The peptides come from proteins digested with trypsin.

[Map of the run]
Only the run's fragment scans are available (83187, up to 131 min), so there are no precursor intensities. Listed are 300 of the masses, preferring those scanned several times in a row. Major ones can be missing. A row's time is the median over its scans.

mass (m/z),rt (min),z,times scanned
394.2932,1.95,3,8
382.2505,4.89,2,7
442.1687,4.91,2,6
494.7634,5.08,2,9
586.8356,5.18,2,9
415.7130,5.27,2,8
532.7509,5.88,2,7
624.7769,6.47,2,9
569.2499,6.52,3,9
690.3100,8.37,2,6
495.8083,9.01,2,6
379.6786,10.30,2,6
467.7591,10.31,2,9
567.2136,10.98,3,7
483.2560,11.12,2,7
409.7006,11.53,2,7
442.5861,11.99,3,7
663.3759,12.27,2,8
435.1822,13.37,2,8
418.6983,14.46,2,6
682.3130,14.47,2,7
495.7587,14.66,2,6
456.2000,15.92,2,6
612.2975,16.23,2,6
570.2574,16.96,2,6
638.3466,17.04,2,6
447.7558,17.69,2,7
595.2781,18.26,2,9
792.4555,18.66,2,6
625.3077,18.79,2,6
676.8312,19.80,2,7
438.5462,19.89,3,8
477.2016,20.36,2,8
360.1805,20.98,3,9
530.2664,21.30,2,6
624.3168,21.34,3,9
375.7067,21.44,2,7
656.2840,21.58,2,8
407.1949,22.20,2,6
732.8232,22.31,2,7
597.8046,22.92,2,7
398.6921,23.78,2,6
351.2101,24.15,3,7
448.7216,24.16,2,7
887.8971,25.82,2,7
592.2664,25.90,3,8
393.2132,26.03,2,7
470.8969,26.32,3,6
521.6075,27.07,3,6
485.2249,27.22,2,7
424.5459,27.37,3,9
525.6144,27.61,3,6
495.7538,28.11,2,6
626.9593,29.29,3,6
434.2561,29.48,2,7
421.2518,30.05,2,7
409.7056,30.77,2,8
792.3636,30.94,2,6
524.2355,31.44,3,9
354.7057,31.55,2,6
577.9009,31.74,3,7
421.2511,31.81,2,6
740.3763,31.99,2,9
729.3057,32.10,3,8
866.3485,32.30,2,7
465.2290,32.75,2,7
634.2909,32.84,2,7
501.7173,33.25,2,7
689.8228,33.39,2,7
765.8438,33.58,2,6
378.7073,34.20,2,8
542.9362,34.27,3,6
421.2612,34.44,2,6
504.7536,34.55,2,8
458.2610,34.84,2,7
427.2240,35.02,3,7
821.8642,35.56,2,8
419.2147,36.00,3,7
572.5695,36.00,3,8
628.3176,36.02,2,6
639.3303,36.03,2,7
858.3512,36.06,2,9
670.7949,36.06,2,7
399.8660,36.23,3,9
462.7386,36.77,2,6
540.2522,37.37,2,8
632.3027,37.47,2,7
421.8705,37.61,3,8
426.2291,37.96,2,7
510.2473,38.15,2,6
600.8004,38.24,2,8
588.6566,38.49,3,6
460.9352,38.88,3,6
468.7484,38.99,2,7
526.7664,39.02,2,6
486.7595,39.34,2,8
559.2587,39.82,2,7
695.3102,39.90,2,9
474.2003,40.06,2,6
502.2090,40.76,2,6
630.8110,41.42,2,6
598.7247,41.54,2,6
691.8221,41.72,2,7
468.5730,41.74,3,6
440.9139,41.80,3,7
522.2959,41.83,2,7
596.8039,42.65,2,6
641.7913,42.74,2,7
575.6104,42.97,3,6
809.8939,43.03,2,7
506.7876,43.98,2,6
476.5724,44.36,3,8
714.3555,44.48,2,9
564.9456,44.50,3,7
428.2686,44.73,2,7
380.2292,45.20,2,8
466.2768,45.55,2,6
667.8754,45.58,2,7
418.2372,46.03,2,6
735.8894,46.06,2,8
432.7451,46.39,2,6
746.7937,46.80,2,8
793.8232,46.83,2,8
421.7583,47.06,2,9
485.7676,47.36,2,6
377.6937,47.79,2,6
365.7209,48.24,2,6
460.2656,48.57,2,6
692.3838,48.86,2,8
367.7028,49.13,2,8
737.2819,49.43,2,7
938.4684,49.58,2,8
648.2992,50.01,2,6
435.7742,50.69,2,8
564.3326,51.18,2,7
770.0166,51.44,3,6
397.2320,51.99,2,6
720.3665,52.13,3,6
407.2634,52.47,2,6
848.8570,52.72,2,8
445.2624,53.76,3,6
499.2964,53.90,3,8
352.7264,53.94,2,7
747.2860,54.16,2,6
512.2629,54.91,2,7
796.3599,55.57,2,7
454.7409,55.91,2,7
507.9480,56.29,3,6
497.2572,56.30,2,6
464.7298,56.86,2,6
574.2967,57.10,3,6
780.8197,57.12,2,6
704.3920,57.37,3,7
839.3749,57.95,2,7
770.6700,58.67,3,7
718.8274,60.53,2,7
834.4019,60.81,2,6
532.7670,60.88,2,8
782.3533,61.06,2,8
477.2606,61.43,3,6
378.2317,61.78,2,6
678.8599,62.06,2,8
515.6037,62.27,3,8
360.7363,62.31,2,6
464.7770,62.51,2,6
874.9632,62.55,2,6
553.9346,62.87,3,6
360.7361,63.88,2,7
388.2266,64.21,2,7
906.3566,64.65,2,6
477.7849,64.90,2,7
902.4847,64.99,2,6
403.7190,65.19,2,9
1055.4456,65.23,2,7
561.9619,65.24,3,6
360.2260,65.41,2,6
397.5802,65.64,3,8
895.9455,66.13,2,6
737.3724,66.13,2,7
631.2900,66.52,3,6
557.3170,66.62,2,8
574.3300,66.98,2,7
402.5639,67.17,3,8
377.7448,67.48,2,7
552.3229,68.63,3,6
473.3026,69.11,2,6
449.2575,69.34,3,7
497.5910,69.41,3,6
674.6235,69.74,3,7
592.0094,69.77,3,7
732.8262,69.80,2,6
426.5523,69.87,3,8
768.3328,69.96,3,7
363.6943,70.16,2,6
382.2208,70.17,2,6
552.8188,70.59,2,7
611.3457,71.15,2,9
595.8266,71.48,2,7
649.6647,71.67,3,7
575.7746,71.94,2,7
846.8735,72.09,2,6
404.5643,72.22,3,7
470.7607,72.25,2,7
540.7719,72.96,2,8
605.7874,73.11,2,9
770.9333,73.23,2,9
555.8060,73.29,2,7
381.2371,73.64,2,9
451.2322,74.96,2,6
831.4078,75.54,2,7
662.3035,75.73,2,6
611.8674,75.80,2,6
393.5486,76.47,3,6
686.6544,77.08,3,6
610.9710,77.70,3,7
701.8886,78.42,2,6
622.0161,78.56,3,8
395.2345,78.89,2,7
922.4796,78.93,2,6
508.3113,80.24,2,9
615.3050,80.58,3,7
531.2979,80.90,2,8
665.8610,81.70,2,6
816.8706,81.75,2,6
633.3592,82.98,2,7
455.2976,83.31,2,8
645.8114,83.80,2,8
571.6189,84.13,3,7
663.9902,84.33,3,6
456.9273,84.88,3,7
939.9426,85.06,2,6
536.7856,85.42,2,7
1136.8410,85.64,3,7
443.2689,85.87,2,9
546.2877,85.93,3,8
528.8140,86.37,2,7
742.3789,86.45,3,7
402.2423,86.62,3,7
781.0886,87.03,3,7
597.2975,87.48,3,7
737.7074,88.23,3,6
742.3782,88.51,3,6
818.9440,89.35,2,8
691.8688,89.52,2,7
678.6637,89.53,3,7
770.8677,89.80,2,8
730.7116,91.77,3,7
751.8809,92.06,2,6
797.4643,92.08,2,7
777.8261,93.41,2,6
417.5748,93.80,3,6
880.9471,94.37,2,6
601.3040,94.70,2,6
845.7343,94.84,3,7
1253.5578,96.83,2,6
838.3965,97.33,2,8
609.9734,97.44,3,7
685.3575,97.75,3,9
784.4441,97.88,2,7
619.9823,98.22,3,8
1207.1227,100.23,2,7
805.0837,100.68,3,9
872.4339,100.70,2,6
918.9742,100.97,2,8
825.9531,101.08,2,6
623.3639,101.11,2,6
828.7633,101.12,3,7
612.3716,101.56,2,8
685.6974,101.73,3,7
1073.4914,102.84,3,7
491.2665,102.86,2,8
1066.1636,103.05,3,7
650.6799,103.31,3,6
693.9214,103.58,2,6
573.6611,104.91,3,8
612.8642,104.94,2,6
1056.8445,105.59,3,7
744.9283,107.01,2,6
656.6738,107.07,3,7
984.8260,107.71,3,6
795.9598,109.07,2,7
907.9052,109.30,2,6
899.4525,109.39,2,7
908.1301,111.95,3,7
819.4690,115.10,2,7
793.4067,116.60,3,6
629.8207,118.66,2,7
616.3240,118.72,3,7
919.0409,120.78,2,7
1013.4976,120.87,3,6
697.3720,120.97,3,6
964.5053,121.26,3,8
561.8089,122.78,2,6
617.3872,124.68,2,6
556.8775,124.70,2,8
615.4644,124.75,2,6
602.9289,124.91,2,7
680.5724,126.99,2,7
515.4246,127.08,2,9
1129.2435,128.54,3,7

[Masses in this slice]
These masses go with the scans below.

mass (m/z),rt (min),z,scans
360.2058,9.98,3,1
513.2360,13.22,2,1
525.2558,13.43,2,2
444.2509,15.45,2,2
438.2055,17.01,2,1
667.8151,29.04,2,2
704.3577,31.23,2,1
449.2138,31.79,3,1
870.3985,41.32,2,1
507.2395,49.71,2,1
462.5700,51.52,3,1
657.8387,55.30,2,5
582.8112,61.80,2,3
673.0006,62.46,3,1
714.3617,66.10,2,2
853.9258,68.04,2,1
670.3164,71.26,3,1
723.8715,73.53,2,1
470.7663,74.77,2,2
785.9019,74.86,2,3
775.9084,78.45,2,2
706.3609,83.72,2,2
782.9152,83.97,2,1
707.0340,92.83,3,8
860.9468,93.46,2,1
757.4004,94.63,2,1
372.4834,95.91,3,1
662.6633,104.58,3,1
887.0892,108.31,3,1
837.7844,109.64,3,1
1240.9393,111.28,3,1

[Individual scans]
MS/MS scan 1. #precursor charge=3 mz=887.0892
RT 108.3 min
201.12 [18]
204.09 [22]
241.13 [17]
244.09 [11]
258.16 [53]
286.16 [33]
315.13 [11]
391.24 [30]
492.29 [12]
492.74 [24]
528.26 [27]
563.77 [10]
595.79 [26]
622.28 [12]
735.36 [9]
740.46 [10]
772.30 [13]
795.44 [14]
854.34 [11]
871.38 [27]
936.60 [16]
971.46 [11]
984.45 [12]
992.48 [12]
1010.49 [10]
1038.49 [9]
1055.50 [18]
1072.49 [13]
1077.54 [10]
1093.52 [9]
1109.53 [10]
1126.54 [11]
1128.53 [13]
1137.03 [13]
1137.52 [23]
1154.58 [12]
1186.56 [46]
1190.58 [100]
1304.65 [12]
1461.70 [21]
Fragment ions: y(6) at 622.28, y(7) at 735.36, y(9) at 992.48, y(10) at 1093.52, y(11) at 1190.58, y(11)++ at 595.79, y(14) at 1461.70, b(7) at 772.30, b(8) at 871.38, b(9) at 984.45, b(10) at 1055.50, b(11) at 1126.54, b(8)-NH3 at 854.34, b(10)-NH3 at 1038.49, b(11)-NH3 at 1109.53, internal AGD at 244.09, internal AAGD at 315.13
Assignment: NNDEAEVVLAAAGDVPTQEIMAASDK with an M+1 precursor [probable]

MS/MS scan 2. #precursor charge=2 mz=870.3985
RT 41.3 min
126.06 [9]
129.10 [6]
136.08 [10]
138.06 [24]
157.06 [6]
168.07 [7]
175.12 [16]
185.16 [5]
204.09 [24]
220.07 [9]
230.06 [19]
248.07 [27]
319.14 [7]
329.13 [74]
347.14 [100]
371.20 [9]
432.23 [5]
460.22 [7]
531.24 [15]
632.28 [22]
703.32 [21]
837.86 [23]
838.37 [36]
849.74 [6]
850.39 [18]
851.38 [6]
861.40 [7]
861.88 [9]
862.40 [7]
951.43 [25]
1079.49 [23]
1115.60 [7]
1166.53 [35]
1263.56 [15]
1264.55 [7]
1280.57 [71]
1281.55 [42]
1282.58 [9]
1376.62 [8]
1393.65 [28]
Fragment ions: y(3) at 371.20, y(4) at 531.24, y(5) at 632.28, y(6) at 703.32, y(7) at 850.39, y(8) at 951.43, y(9) at 1079.49, y(10) at 1166.53, y(11) at 1280.57, y(12) at 1393.65, b(2) at 248.07, b(3) at 347.14, b(4) at 460.22, y(1)-H2O at 129.10, y(11)-NH3 at 1263.56, y(12)-NH3 at 1376.62, b(2)-H2O at 230.06, b(3)-H2O at 329.13, a(2) at 220.07, a(3) at 319.14, a(4) at 432.23, precursor-H2O++ at 861.40, precursor-NH3++ at 861.88
Assignment: C(cam)SVINSQTFATC(cam)HSK [confident]

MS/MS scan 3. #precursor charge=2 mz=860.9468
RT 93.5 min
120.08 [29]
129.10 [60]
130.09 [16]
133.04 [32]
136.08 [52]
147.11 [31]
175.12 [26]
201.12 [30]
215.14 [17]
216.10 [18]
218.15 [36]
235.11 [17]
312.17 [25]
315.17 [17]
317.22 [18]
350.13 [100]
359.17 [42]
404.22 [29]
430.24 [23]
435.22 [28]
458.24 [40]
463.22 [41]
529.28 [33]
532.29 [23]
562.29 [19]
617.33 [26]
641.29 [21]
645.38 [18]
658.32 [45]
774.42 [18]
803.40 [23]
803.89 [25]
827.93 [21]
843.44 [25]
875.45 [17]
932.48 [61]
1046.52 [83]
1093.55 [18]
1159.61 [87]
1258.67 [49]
Fragment ions: y(1) at 175.12, y(6) at 532.29, y(7) at 645.38, y(8) at 774.42, y(9) at 875.45, y(10) at 932.48, y(11) at 1046.52, y(12) at 1159.61, y(13) at 1258.67, b(2) at 235.11, b(3) at 350.13, b(4) at 463.22, b(5) at 562.29, y(5)-NH3 at 458.24, a(4) at 435.22, immonium Y at 136.08
Assignment: AYDIVLNGTELGGGSVR [confident]

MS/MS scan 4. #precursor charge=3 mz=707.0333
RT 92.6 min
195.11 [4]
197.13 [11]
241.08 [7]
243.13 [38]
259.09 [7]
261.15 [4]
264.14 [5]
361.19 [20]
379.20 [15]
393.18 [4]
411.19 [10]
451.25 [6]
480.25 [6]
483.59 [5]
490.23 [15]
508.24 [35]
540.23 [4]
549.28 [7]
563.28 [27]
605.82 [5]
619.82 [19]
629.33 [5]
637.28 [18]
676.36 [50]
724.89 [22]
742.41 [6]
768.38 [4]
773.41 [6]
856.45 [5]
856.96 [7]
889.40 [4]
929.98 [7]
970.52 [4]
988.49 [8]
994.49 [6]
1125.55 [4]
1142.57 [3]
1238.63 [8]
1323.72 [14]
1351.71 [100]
Fragment ions: y(2) at 261.15, y(7) at 768.38, b(9) at 988.49, b(10) at 1125.55, b(10)++ at 563.28, b(11) at 1238.63, b(11)++ at 619.82, b(12) at 1351.71, b(12)++ at 676.36, b(13)++ at 724.89, b(14)++ at 773.41, b(17)++ at 929.98, b(18)++ at 994.49, y(2)-H2O at 243.13, b(16)-H2O++ at 856.45, a(12) at 1323.72, internal PP at 195.11, internal EE-H2O at 241.08, internal EE at 259.09, internal PPPS at 379.20, internal PPSE at 411.19, internal PPPSE at 508.24, internal PPSEE at 540.23, internal PPPSEE at 637.28, b(16)-H2O++ M+1 at 856.96
Assignment: SGNTFRPEVHLLPPPSEEL [confident]

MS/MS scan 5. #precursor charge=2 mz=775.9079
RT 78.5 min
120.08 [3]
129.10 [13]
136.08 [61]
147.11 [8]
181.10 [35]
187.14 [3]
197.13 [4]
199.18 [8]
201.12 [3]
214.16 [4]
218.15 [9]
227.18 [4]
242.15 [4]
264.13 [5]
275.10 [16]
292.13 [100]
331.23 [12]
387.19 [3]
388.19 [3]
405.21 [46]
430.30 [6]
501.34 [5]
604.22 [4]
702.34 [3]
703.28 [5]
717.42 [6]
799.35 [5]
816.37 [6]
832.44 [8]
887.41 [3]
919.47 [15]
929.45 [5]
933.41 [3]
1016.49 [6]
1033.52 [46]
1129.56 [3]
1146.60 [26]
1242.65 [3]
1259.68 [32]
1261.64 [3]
Fragment ions: y(1) at 147.11, y(2) at 218.15, y(3) at 331.23, y(4) at 430.30, y(5) at 501.34, y(8) at 832.44, y(9) at 919.47, y(10) at 1033.52, y(11) at 1146.60, y(12) at 1259.68, b(2) at 292.13, b(3) at 405.21, y(1)-H2O at 129.10, y(2)-NH3 at 201.12, y(10)-NH3 at 1016.49, y(11)-NH3 at 1129.56, y(12)-NH3 at 1242.65, b(2)-NH3 at 275.10, b(3)-NH3 at 388.19, b(6)-NH3 at 702.34, a(2) at 264.13, internal LI-CO at 199.18, internal QL-CO at 214.16, internal LI at 227.18, internal QL at 242.15, immonium Y at 136.08
Assignment: YQLINSDSEAVLAK [confident]

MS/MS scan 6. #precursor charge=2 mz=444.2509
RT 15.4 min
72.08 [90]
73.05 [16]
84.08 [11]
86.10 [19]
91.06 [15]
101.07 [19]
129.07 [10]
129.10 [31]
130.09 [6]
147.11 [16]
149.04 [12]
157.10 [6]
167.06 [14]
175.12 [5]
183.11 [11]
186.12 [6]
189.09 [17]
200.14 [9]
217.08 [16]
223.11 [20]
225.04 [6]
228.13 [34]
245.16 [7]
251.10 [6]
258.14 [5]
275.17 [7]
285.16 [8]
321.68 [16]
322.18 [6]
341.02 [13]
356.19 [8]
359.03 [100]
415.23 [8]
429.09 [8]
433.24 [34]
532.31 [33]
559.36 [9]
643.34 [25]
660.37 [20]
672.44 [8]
Fragment ions: y(1) at 147.11, y(2) at 275.17, y(4) at 433.24, y(5) at 532.31, y(6) at 660.37, b(2) at 129.07, b(3) at 228.13, b(4) at 356.19, y(1)-H2O at 129.10, y(1)-NH3 at 130.09, y(2)-NH3 at 258.14, y(4)-H2O at 415.23, y(6)-NH3 at 643.34, y(6)-H2O++ at 321.68, a(2) at 101.07, a(3) at 200.14, internal GV at 157.10, internal GVQ at 285.16, immonium V at 72.08, immonium K-NH3 at 84.08
Assignment: AGVQVGTQK [confident]

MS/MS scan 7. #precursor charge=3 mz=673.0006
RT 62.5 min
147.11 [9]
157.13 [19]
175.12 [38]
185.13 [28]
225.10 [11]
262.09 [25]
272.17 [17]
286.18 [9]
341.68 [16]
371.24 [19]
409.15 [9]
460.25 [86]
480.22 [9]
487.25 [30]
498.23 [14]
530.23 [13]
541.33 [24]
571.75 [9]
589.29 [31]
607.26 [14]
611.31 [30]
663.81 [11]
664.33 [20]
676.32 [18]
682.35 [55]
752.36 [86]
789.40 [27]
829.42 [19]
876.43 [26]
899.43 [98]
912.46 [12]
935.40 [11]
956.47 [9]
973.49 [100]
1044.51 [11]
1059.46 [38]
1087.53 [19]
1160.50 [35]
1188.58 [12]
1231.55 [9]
Fragment ions: y(1) at 175.12, y(5) at 676.32, y(6) at 789.40, y(7) at 876.43, y(8) at 973.49, y(8)++ at 487.25, y(9) at 1087.53, y(10) at 1188.58, b(2) at 225.10, b(5) at 498.23, b(6) at 611.31, b(7) at 682.35, b(7)++ at 341.68, b(8) at 829.42, b(10) at 1044.51, y(8)-NH3 at 956.47, b(5)-H2O at 480.22, b(9)-H2O at 912.46
Assignment: HSSSVLAFTNPSLNSYHR [confident]
Apparently also in the isolation window: LATC(cam)FYEPSTR (2+, m/z 672.82): b(2) at 185.13, b(3) at 286.18, y(4) at 460.25, y(5) at 589.29, y(6) at 752.36, y(7) at 899.43, y(8) at 1059.46, y(9) at 1160.50

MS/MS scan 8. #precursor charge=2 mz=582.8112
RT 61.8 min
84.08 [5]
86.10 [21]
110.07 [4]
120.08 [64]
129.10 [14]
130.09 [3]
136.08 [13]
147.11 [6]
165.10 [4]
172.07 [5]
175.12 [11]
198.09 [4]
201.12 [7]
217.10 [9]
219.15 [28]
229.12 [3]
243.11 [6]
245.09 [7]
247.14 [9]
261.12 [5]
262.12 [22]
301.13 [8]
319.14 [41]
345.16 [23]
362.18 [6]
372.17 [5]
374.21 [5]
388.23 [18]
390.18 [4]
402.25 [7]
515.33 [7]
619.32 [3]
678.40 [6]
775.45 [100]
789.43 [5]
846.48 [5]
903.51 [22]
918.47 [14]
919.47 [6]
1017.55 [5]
Fragment ions: y(1) at 175.12, y(3) at 402.25, y(4) at 515.33, y(5) at 678.40, y(6) at 775.45, y(6)++ at 388.23, y(7) at 846.48, y(8) at 903.51, y(9) at 1017.55, b(2) at 262.12, b(3) at 319.14, b(4) at 390.18, b(2)-NH3 at 245.09, b(3)-H2O at 301.13, b(4)-H2O at 372.17, a(4) at 362.18, internal NG at 172.07, internal NGA at 243.11, internal PY at 261.12, internal PYI at 374.21, immonium L/I at 86.10, immonium F at 120.08, immonium Y at 136.08
Assignment: FNGAPYIVQR [confident]

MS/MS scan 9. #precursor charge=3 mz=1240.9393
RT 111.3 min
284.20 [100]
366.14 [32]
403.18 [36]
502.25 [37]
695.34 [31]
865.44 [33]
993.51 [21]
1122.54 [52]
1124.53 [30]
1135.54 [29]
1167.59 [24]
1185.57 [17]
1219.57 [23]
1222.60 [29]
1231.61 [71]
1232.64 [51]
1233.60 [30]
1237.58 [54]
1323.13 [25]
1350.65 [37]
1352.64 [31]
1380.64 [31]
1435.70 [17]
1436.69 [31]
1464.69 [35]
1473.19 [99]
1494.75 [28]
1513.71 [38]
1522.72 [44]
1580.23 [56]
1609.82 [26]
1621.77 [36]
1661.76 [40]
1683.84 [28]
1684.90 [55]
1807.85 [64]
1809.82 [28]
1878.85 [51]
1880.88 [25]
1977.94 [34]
Fragment ions: y(5) at 695.34, y(7) at 865.44, y(8) at 993.51, y(9) at 1122.54, y(10) at 1237.58, y(11) at 1350.65, y(12) at 1513.71, y(20)++ at 1185.57, y(23)++ at 1323.13, y(24)++ at 1380.64, y(26)++ at 1473.19, y(27)++ at 1522.72, y(28)++ at 1580.23, y(29)++ at 1661.76, b(3) at 284.20, y(10)-H2O at 1219.57, y(26)-NH3++ at 1464.69, b(23)-H2O++ at 1232.64
Assignment: IGLLYDVGQDSSTTAIQEAKDYLDEQGIEYVER with an M+2 precursor [probable]

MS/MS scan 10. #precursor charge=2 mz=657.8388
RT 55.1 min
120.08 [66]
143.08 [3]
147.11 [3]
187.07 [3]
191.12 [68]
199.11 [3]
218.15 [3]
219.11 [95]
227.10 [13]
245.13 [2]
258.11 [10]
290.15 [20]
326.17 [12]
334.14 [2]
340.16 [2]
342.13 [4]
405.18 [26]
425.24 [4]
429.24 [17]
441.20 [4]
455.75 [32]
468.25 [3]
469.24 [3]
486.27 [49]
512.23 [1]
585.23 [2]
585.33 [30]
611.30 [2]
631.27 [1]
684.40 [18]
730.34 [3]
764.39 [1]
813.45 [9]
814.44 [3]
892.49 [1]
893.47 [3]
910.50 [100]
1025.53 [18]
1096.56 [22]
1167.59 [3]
Fragment ions: y(1) at 147.11, y(2) at 218.15, y(4) at 429.24, y(5) at 486.27, y(6) at 585.33, y(7) at 684.40, y(8) at 813.45, y(9) at 910.50, y(9)++ at 455.75, y(10) at 1025.53, y(11) at 1096.56, y(12) at 1167.59, b(2) at 219.11, b(3) at 290.15, b(4) at 405.18, b(6) at 631.27, b(7) at 730.34, y(5)-NH3 at 469.24, y(9)-H2O at 892.49, y(9)-NH3 at 893.47, a(2) at 191.12, internal AA at 143.08, internal AD at 187.07, internal PE-CO at 199.11, internal PE at 227.10, internal AAD at 258.11, internal PEV at 326.17, internal GPNA at 340.16, internal DPE at 342.13, internal PEVV at 425.24, internal DPEV at 441.20, immonium F at 120.08
Assignment: FAADPEVVGPNAK [confident]

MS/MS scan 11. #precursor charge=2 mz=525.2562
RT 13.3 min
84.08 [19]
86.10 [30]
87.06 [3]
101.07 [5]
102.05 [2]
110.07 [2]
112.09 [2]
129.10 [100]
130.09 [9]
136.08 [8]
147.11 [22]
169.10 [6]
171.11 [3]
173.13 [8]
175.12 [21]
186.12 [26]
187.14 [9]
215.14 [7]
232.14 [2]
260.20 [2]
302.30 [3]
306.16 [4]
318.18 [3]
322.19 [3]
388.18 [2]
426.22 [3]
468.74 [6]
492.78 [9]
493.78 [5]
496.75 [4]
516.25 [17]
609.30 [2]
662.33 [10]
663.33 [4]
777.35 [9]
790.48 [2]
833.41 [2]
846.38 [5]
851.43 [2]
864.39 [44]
Fragment ions: y(1) at 175.12, y(2) at 306.16, y(5) at 662.33, y(6) at 777.35, y(7) at 864.39, y(8)++ at 496.75, b(2) at 186.12, b(4) at 388.18, y(7)-H2O at 846.38, b(2)-NH3 at 169.10, precursor-H2O++ at 516.25, immonium K-NH3 at 84.08, immonium L/I at 86.10, immonium N at 87.06, immonium E at 102.05, immonium R-NH3 at 112.09
Assignment: GKSDNEIMR [confident]

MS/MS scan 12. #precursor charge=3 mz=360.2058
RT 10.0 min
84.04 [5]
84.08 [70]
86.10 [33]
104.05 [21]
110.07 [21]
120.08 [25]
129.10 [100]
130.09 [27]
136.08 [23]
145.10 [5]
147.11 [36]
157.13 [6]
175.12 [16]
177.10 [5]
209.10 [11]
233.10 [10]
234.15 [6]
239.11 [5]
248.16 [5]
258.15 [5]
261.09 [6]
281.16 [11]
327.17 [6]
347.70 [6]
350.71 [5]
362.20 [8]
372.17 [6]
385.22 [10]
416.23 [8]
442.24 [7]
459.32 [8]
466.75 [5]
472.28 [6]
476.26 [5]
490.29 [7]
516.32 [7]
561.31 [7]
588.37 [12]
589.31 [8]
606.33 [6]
Fragment ions: y(1) at 147.11, y(2) at 248.16, y(3) at 362.20, y(4) at 490.29, y(6)++ at 347.70, b(3) at 385.22, b(4) at 442.24, b(5) at 589.31, b(7)++ at 416.23, b(8)++ at 466.75, y(1)-H2O at 129.10, y(1)-NH3 at 130.09, a(5) at 561.31, immonium K-NH3 at 84.08, immonium L/I at 86.10, immonium F at 120.08
Assignment: LRDGFKNTK [confident]

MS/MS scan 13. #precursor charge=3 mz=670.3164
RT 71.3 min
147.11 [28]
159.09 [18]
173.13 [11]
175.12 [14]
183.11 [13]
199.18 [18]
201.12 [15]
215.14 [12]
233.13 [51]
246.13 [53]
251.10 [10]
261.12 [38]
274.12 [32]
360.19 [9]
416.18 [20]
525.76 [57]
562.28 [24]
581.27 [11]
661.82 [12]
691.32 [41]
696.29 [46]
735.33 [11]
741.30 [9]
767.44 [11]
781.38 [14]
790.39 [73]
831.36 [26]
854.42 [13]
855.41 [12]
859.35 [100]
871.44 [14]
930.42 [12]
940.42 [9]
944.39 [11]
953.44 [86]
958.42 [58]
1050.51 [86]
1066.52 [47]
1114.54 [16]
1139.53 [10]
Fragment ions: none
Assignment: not identified

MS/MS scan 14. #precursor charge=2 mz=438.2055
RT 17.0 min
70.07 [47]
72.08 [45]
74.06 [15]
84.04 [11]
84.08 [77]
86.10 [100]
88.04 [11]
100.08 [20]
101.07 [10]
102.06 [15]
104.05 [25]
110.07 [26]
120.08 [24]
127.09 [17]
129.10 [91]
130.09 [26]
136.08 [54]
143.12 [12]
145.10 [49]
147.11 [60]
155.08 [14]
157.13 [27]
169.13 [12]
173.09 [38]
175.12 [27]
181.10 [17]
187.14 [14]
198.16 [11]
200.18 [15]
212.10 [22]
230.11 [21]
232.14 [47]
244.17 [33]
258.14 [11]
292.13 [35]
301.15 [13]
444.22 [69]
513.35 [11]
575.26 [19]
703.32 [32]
Fragment ions: y(1) at 175.12, y(2) at 232.14, y(4) at 444.22, y(5) at 575.26, y(7) at 703.32, b(2) at 173.09, b(3) at 230.11, b(4) at 301.15, b(2)-H2O at 155.08, b(3)-H2O at 212.10, a(2) at 145.10, immonium P at 70.07, immonium T at 74.06, immonium D at 88.04, immonium M at 104.05
Assignment: ATGAMPDGR [confident]

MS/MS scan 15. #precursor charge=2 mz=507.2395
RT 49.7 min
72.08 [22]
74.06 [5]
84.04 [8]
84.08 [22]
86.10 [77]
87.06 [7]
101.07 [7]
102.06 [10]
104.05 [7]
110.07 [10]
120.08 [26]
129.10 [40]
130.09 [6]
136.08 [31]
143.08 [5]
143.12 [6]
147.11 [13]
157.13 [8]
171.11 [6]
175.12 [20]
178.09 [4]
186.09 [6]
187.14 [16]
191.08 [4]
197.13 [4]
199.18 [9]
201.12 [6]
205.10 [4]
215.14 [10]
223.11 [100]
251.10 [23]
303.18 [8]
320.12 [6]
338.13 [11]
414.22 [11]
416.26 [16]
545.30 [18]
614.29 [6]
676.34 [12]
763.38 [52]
Fragment ions: y(1) at 175.12, y(3) at 303.18, y(4) at 416.26, y(5) at 545.30, y(6) at 676.34, y(7) at 763.38, b(2) at 251.10, b(3) at 338.13, b(3)-H2O at 320.12, a(2) at 223.11, immonium E-H2O at 84.04, immonium L/I at 86.10, immonium E at 102.06, immonium M at 104.05, immonium Y at 136.08
Assignment: SYSMELAGR [confident]

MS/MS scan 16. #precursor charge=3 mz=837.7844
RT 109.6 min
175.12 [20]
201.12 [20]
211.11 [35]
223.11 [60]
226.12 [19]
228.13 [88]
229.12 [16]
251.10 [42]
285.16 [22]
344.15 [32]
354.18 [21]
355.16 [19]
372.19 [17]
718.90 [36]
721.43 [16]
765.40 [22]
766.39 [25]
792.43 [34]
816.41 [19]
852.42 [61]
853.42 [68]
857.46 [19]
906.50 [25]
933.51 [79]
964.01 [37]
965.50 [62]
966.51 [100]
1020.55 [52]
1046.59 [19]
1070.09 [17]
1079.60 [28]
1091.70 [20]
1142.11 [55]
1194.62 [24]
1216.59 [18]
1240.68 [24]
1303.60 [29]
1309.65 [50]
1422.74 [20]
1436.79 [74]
Fragment ions: y(6) at 721.43, y(8) at 933.51, y(9) at 1046.59, y(11) at 1240.68, y(13) at 1436.79, y(13)++ at 718.90, y(14)++ at 792.43, y(16)++ at 906.50, y(17)++ at 964.01, y(18)++ at 1020.55, y(19)++ at 1070.09, y(21)++ at 1142.11, b(2) at 228.13, b(3) at 285.16, b(4) at 372.19, b(2)-NH3 at 211.11, b(4)-H2O at 354.18, b(4)-NH3 at 355.16, internal DVE at 344.15
Assignment: VQGSVIDVEFPVGHLPDIYNALK with an M+1 precursor [confident]

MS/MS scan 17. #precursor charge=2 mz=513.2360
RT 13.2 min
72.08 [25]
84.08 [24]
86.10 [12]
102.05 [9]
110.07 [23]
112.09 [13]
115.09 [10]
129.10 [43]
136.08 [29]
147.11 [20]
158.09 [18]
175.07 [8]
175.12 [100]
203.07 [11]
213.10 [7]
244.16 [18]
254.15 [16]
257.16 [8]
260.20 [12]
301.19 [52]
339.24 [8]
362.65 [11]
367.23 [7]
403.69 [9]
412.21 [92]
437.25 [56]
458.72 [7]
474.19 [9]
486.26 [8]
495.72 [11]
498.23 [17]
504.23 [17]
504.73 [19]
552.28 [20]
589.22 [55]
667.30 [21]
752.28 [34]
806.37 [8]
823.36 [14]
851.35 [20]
Fragment ions: y(1) at 175.12, y(3) at 437.25, y(4) at 552.28, y(5) at 667.30, y(6)++ at 412.21, b(2) at 203.07, b(4) at 474.19, b(5) at 589.22, b(6) at 752.28, b(7) at 851.35, y(1)-NH3 at 158.09, y(2)-NH3 at 257.16, y(6)-NH3 at 806.37, y(6)-NH3++ at 403.69, a(2) at 175.07, a(7) at 823.36, precursor-H2O++ at 504.23, precursor-NH3++ at 504.73, immonium V at 72.08, immonium R-NH3 at 112.09, immonium Y at 136.08
Assignment: SDRDDYVR [confident]

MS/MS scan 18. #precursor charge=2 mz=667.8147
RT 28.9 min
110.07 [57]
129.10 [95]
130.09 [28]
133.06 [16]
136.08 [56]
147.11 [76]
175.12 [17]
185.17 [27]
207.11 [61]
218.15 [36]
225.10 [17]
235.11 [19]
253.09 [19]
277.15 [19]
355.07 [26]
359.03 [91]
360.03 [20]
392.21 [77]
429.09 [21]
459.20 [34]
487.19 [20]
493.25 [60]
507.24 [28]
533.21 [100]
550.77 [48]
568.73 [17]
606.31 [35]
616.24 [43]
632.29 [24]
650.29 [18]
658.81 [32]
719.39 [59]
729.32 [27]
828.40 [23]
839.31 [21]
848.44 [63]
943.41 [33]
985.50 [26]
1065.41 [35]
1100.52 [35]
Fragment ions: y(1) at 147.11, y(2) at 218.15, y(4) at 392.21, y(5) at 507.24, y(6) at 606.31, y(7) at 719.39, y(8) at 848.44, y(9) at 985.50, y(9)++ at 493.25, y(10) at 1100.52, y(10)++ at 550.77, y(11)++ at 632.29, b(2) at 235.11, b(4) at 487.19, b(5) at 616.24, b(6) at 729.32, b(7) at 828.40, b(8) at 943.41, y(1)-H2O at 129.10, y(1)-NH3 at 130.09, a(2) at 207.11, a(4) at 459.20, precursor-H2O++ at 658.81, internal DH-CO at 225.10, internal DH at 253.09, immonium H at 110.07, immonium Y at 136.08
Assignment: AYDHELVDSSAK [confident]

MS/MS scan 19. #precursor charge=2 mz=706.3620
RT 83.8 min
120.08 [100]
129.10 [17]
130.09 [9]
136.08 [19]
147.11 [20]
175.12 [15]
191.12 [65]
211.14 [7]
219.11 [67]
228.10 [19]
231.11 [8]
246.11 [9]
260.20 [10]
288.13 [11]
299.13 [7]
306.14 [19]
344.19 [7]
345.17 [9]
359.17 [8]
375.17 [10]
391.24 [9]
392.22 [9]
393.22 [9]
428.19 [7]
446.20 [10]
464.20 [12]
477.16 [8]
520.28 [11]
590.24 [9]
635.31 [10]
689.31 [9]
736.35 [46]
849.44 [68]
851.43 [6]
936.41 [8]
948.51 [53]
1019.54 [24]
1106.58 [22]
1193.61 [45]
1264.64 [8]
Fragment ions: y(1) at 147.11, y(2) at 260.20, y(3) at 391.24, y(4) at 520.28, y(5) at 635.31, y(6) at 736.35, y(7) at 849.44, y(8) at 948.51, y(9) at 1019.54, y(10) at 1106.58, y(11) at 1193.61, y(12) at 1264.64, b(2) at 219.11, b(3) at 306.14, y(1)-H2O at 129.10, y(1)-NH3 at 130.09, b(3)-H2O at 288.13, b(4)-H2O at 375.17, b(5)-H2O at 446.20, a(2) at 191.12, internal ASS-H2O at 228.10, internal ASS at 246.11, internal SSAV at 345.17, internal TDEM at 477.16, immonium F at 120.08
Assignment: FASSAVITDEMIK [confident]

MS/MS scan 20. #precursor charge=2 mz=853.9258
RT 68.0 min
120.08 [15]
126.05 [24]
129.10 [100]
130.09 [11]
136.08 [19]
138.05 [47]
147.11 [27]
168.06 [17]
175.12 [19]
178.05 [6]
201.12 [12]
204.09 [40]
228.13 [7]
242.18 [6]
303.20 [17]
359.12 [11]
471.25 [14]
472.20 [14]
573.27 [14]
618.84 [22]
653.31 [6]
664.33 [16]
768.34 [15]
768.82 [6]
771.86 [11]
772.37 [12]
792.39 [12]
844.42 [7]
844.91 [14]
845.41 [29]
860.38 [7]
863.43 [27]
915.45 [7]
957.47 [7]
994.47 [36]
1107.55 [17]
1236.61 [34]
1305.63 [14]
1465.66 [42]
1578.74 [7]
Fragment ions: y(1) at 147.11, y(3) at 303.20, y(6) at 664.33, y(7) at 792.39, y(8) at 863.43, y(9) at 994.47, y(10) at 1107.55, y(11) at 1236.61, y(13) at 1465.66, y(14) at 1578.74, b(2) at 242.18, b(4) at 471.25, b(7) at 844.42, b(8) at 915.45, y(1)-H2O at 129.10, y(1)-NH3 at 130.09, b(14)-H2O++ at 771.86, b(14)-NH3++ at 772.37, precursor-H2O++ at 844.91, precursor-NH3++ at 845.41, internal IN at 228.13, internal NDE at 359.12, internal INDE at 472.20
Assignment: KINDEIMAQTMEGVK [confident]

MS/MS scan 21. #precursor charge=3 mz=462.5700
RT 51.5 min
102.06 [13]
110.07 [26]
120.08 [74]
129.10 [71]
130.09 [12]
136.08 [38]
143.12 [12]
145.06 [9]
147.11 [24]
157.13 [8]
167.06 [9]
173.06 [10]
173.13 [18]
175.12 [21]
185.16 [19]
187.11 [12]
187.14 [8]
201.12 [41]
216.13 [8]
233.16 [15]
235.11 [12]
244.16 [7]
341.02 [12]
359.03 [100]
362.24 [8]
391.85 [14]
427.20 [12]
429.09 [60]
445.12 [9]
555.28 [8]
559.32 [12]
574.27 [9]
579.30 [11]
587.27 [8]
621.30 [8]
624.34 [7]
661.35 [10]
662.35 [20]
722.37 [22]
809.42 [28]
Fragment ions: y(1) at 175.12, y(3) at 427.20, y(4) at 574.27, y(9)++ at 587.27, y(9)+++ at 391.85, a(2) at 185.16, immonium E at 102.06, immonium H at 110.07, immonium F at 120.08, immonium Y at 136.08
Assignment: LVHYEGLFHDR [probable]

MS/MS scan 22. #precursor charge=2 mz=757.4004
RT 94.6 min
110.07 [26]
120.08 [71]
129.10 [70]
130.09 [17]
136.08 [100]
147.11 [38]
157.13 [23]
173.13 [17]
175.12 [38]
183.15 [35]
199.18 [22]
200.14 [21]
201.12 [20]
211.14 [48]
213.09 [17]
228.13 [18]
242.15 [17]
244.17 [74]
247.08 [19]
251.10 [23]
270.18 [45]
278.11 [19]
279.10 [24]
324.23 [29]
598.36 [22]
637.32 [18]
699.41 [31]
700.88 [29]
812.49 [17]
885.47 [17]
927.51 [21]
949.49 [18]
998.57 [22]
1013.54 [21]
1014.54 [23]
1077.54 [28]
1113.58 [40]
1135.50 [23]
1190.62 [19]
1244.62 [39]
Fragment ions: y(1) at 147.11, y(2) at 244.17, y(6) at 598.36, y(7) at 699.41, y(8) at 812.49, y(9) at 927.51, y(10) at 998.57, y(11) at 1113.58, y(12) at 1244.62, b(3) at 270.18, y(1)-NH3 at 130.09, a(2) at 129.10
Assignment: VGIMDADITGPSIPK [confident]

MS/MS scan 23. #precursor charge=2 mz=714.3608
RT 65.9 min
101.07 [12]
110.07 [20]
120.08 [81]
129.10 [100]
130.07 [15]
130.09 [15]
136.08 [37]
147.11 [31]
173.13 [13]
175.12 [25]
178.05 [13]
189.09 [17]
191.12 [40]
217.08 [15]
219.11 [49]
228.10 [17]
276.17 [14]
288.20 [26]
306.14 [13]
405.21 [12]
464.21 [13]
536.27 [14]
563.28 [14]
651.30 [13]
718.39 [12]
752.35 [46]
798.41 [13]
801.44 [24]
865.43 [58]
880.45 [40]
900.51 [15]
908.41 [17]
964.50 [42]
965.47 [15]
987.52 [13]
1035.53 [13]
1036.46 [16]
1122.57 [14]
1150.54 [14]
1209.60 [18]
Against scan 19, the neutral mass is about 16.00 Da heavier. Recurring here: scan 19's b(2), b(3) and y(1). Moved by the same mass: that scan's y(4) to 536.27, y(5) to 651.30, y(6) to 752.35, y(7) to 865.43, y(8) to 964.50.
Fragment ions: y(1) at 147.11, y(4) at 536.27, y(5) at 651.30, y(6) at 752.35, y(7) at 865.43, y(8) at 964.50, y(9) at 1035.53, y(10) at 1122.57, y(11) at 1209.60, b(2) at 219.11, b(3) at 306.14, b(5) at 464.21, b(6) at 563.28, y(1)-H2O at 129.10, y(1)-NH3 at 130.09, y(7)-CH4SO at 801.44, a(2) at 191.12, internal TD-CO at 189.09, internal TD at 217.08, immonium F at 120.08
Assignment: FASSAVITDEM(ox)IK [confident]

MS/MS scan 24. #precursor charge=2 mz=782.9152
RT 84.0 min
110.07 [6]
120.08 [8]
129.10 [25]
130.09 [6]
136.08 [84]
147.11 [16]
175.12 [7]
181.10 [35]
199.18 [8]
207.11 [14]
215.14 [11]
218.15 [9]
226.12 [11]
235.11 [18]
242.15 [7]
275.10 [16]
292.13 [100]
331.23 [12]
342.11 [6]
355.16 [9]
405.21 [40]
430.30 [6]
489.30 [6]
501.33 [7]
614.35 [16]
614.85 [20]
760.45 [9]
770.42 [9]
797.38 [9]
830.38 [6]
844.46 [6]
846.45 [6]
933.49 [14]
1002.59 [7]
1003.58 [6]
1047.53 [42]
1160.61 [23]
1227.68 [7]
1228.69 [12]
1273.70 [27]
Compared with scan 5, the neutral mass is about 14.01 Da heavier. Recurring here: that scan's b(2), b(3), y(1), y(2), y(3), y(4) and y(5). Moved by the same mass: that scan's y(8) to 846.45, y(9) to 933.49, y(10) to 1047.53, y(11) to 1160.61, y(12) to 1273.70.
Fragment ions: y(1) at 147.11, y(2) at 218.15, y(3) at 331.23, y(4) at 430.30, y(5) at 501.33, y(8) at 846.45, y(9) at 933.49, y(10) at 1047.53, y(11) at 1160.61, y(12) at 1273.70, b(2) at 292.13, b(3) at 405.21, y(1)-H2O at 129.10, y(1)-NH3 at 130.09, b(2)-NH3 at 275.10, internal QL at 242.15, immonium Y at 136.08
Assignment: YQLINSD(me)SEAVLAK [possible]; alternatively YQLINSDSE(me)AVLAK [unlikely]
Localization is not certain.

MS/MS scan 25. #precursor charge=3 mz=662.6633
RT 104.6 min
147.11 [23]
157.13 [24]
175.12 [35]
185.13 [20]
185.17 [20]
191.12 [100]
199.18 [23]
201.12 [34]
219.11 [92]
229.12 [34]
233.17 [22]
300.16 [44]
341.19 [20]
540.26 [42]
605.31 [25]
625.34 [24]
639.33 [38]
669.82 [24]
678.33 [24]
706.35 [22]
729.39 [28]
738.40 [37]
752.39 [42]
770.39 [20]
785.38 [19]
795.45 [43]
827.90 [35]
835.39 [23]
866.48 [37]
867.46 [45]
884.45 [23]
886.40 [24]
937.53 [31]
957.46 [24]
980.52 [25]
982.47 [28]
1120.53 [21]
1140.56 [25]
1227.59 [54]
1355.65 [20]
Fragment ions: y(1) at 175.12, y(4) at 540.26, y(5) at 639.33, y(6) at 738.40, y(7) at 867.46, y(8) at 980.52, y(9) at 1140.56, y(10) at 1227.59, y(11) at 1355.65, y(11)++ at 678.33, y(13)++ at 770.39, y(14)++ at 827.90, y(15)++ at 884.45, b(2) at 219.11, y(11)-NH3++ at 669.82, a(2) at 191.12, internal AL-CO at 157.13, internal AL at 185.13, internal ID-CO at 201.12, internal ID at 229.12, internal IDA at 300.16
Assignment: AFIDALQSC(cam)LEVVNHNR [probable]

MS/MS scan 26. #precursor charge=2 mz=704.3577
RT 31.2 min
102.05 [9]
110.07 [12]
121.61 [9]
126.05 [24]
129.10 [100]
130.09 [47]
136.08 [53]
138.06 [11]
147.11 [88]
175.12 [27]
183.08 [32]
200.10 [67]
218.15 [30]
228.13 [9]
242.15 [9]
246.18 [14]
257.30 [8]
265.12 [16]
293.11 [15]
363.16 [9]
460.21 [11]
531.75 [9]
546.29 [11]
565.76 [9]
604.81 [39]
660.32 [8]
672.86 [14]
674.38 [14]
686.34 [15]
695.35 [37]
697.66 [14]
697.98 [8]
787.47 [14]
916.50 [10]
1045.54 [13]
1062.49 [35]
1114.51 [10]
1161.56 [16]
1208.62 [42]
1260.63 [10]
Fragment ions: y(1) at 147.11, y(2) at 218.15, y(6) at 546.29, y(7) at 674.38, y(8) at 787.47, y(9) at 916.50, y(10) at 1045.54, y(11) at 1208.62, y(11)++ at 604.81, b(2) at 200.10, b(3) at 363.16, y(1)-H2O at 129.10, y(1)-NH3 at 130.09, y(12)-NH3++ at 660.32, b(2)-NH3 at 183.08, precursor-H2O++ at 695.35, internal YE-CO at 265.12, internal YE at 293.11, immonium E at 102.05, immonium Y at 136.08
Assignment: AQYEELKAAGEAK [confident]

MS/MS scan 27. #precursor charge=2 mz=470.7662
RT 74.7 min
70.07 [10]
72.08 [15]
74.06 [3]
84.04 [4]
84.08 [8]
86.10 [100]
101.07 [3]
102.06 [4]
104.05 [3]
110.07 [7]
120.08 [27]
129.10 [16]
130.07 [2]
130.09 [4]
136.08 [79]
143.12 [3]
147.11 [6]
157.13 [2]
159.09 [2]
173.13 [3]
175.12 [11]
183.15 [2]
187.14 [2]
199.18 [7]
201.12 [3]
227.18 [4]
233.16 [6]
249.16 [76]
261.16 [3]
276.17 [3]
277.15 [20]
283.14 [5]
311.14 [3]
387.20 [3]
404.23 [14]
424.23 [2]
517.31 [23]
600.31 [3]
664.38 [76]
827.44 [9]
Fragment ions: y(1) at 175.12, y(2) at 276.17, y(3) at 404.23, y(4) at 517.31, y(5) at 664.38, y(6) at 827.44, b(2) at 277.15, b(3) at 424.23, y(3)-NH3 at 387.20, a(2) at 249.16, internal FL-CO at 233.16, internal FL at 261.16, internal YF-CO at 283.14, internal YF at 311.14, immonium T at 74.06, immonium Q-NH3 at 84.04, immonium L/I at 86.10, immonium Q at 101.07, immonium F at 120.08, immonium Y at 136.08
Assignment: LYFLQTR [confident]

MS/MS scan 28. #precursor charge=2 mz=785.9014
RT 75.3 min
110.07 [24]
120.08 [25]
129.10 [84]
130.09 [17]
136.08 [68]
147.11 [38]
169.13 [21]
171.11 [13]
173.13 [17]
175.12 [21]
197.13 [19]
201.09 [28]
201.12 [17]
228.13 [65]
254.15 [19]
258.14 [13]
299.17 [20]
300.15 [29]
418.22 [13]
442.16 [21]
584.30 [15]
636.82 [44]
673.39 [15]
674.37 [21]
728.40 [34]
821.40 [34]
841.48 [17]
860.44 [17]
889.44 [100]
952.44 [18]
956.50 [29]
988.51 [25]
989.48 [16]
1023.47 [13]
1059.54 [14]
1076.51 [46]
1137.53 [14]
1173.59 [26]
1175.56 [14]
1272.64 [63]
Fragment ions: y(1) at 147.11, y(4) at 418.22, y(8) at 860.44, y(9) at 989.48, y(10) at 1076.51, y(11) at 1175.56, y(12) at 1272.64, y(12)++ at 636.82, b(2) at 228.13, b(3) at 299.17, y(1)-H2O at 129.10, y(1)-NH3 at 130.09, internal LEG at 300.15
Assignment: LNAPVSEEALEGVDK [confident]

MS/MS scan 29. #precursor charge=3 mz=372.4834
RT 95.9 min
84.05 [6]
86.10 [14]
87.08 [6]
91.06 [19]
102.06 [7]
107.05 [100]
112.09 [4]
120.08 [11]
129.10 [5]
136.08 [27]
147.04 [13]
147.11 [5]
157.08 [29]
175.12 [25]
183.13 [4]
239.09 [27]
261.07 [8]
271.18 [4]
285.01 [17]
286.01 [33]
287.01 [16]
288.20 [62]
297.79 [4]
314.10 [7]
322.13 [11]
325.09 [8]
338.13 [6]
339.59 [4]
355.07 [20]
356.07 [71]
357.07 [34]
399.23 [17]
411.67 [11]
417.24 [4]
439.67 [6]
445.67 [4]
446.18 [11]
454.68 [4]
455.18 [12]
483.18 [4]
Fragment ions: none
Assignment: no reliable match

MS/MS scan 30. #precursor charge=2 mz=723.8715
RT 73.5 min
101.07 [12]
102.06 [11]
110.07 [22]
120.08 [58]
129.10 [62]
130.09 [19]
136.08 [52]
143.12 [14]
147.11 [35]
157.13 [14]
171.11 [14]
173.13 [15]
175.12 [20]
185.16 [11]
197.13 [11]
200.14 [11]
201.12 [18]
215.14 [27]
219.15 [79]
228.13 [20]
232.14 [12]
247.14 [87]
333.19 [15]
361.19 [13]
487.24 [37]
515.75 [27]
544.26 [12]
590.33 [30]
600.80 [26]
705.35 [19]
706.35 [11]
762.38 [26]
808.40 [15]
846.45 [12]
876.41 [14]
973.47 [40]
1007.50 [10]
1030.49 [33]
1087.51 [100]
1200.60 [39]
Fragment ions: y(1) at 175.12, y(2) at 232.14, y(3) at 333.19, y(6) at 590.33, y(7) at 705.35, y(8) at 762.38, y(9) at 876.41, y(10) at 973.47, y(10)++ at 487.24, y(11) at 1030.49, y(11)++ at 515.75, y(12) at 1087.51, y(12)++ at 544.26, y(13) at 1200.60, y(13)++ at 600.80, b(2) at 247.14, a(2) at 219.15, internal IG-CO at 143.12, internal IG at 171.11, internal LT-H2O at 197.13, internal LT at 215.14, internal IGG at 228.13, immonium F at 120.08
Assignment: FVIGGPNGDSGLTGR [confident]

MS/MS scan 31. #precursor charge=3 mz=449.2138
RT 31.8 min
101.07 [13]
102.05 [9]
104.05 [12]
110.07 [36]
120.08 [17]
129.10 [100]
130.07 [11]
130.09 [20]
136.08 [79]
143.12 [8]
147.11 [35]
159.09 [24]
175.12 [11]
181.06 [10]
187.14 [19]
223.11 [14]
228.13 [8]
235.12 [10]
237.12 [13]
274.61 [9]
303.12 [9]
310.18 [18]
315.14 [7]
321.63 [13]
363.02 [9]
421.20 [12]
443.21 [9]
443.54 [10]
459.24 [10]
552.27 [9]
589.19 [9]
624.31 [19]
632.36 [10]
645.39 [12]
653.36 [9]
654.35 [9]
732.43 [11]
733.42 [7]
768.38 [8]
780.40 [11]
Fragment ions: y(1) at 147.11, y(2) at 310.18, y(4) at 624.31, y(6) at 780.40, y(7)++ at 459.24, y(9)++ at 552.27, y(1)-H2O at 129.10, y(1)-NH3 at 130.09, y(3)-NH3 at 421.20, b(5)-H2O++ at 274.61, b(6)-H2O++ at 303.12, a(1) at 101.07, precursor-H2O+++ at 443.21, internal WQ at 315.14, immonium E at 102.05, immonium H at 110.07, immonium Y at 136.08, immonium W at 159.09, precursor-H2O+++ M+1 at 443.54
Assignment: QNGEHGVWQYK [confident]

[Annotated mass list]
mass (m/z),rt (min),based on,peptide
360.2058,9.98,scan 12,LRDGFKNTK
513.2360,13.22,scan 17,SDRDDYVR
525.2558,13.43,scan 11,GKSDNEIMR
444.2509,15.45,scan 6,AGVQVGTQK
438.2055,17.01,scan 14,ATGAMPDGR
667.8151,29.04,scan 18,AYDHELVDSSAK
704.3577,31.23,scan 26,AQYEELKAAGEAK
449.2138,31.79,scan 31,QNGEHGVWQYK
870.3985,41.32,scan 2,C(cam)SVINSQTFATC(cam)HSK
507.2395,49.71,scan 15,SYSMELAGR
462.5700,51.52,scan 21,LVHYEGLFHDR
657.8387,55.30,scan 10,FAADPEVVGPNAK
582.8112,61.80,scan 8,FNGAPYIVQR
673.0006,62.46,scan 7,HSSSVLAFTNPSLNSYHR
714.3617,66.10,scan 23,FASSAVITDEM(ox)IK
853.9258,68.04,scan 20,KINDEIMAQTMEGVK
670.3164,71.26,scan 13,unknown
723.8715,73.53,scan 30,FVIGGPNGDSGLTGR
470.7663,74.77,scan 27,LYFLQTR
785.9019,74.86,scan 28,LNAPVSEEALEGVDK
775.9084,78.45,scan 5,YQLINSDSEAVLAK
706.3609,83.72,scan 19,FASSAVITDEMIK
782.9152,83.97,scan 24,YQLINSD(me)SEAVLAK (site uncertain)
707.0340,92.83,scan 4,SGNTFRPEVHLLPPPSEEL
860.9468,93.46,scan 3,AYDIVLNGTELGGGSVR
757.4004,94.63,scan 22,VGIMDADITGPSIPK
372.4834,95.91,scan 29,unknown
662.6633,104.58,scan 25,AFIDALQSC(cam)LEVVNHNR
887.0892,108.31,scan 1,NNDEAEVVLAAAGDVPTQEIMAASDK with an M+1 precursor
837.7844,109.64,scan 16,VQGSVIDVEFPVGHLPDIYNALK with an M+1 precursor
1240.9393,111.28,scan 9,IGLLYDVGQDSSTTAIQEAKDYLDEQGIEYVER with an M+2 precursor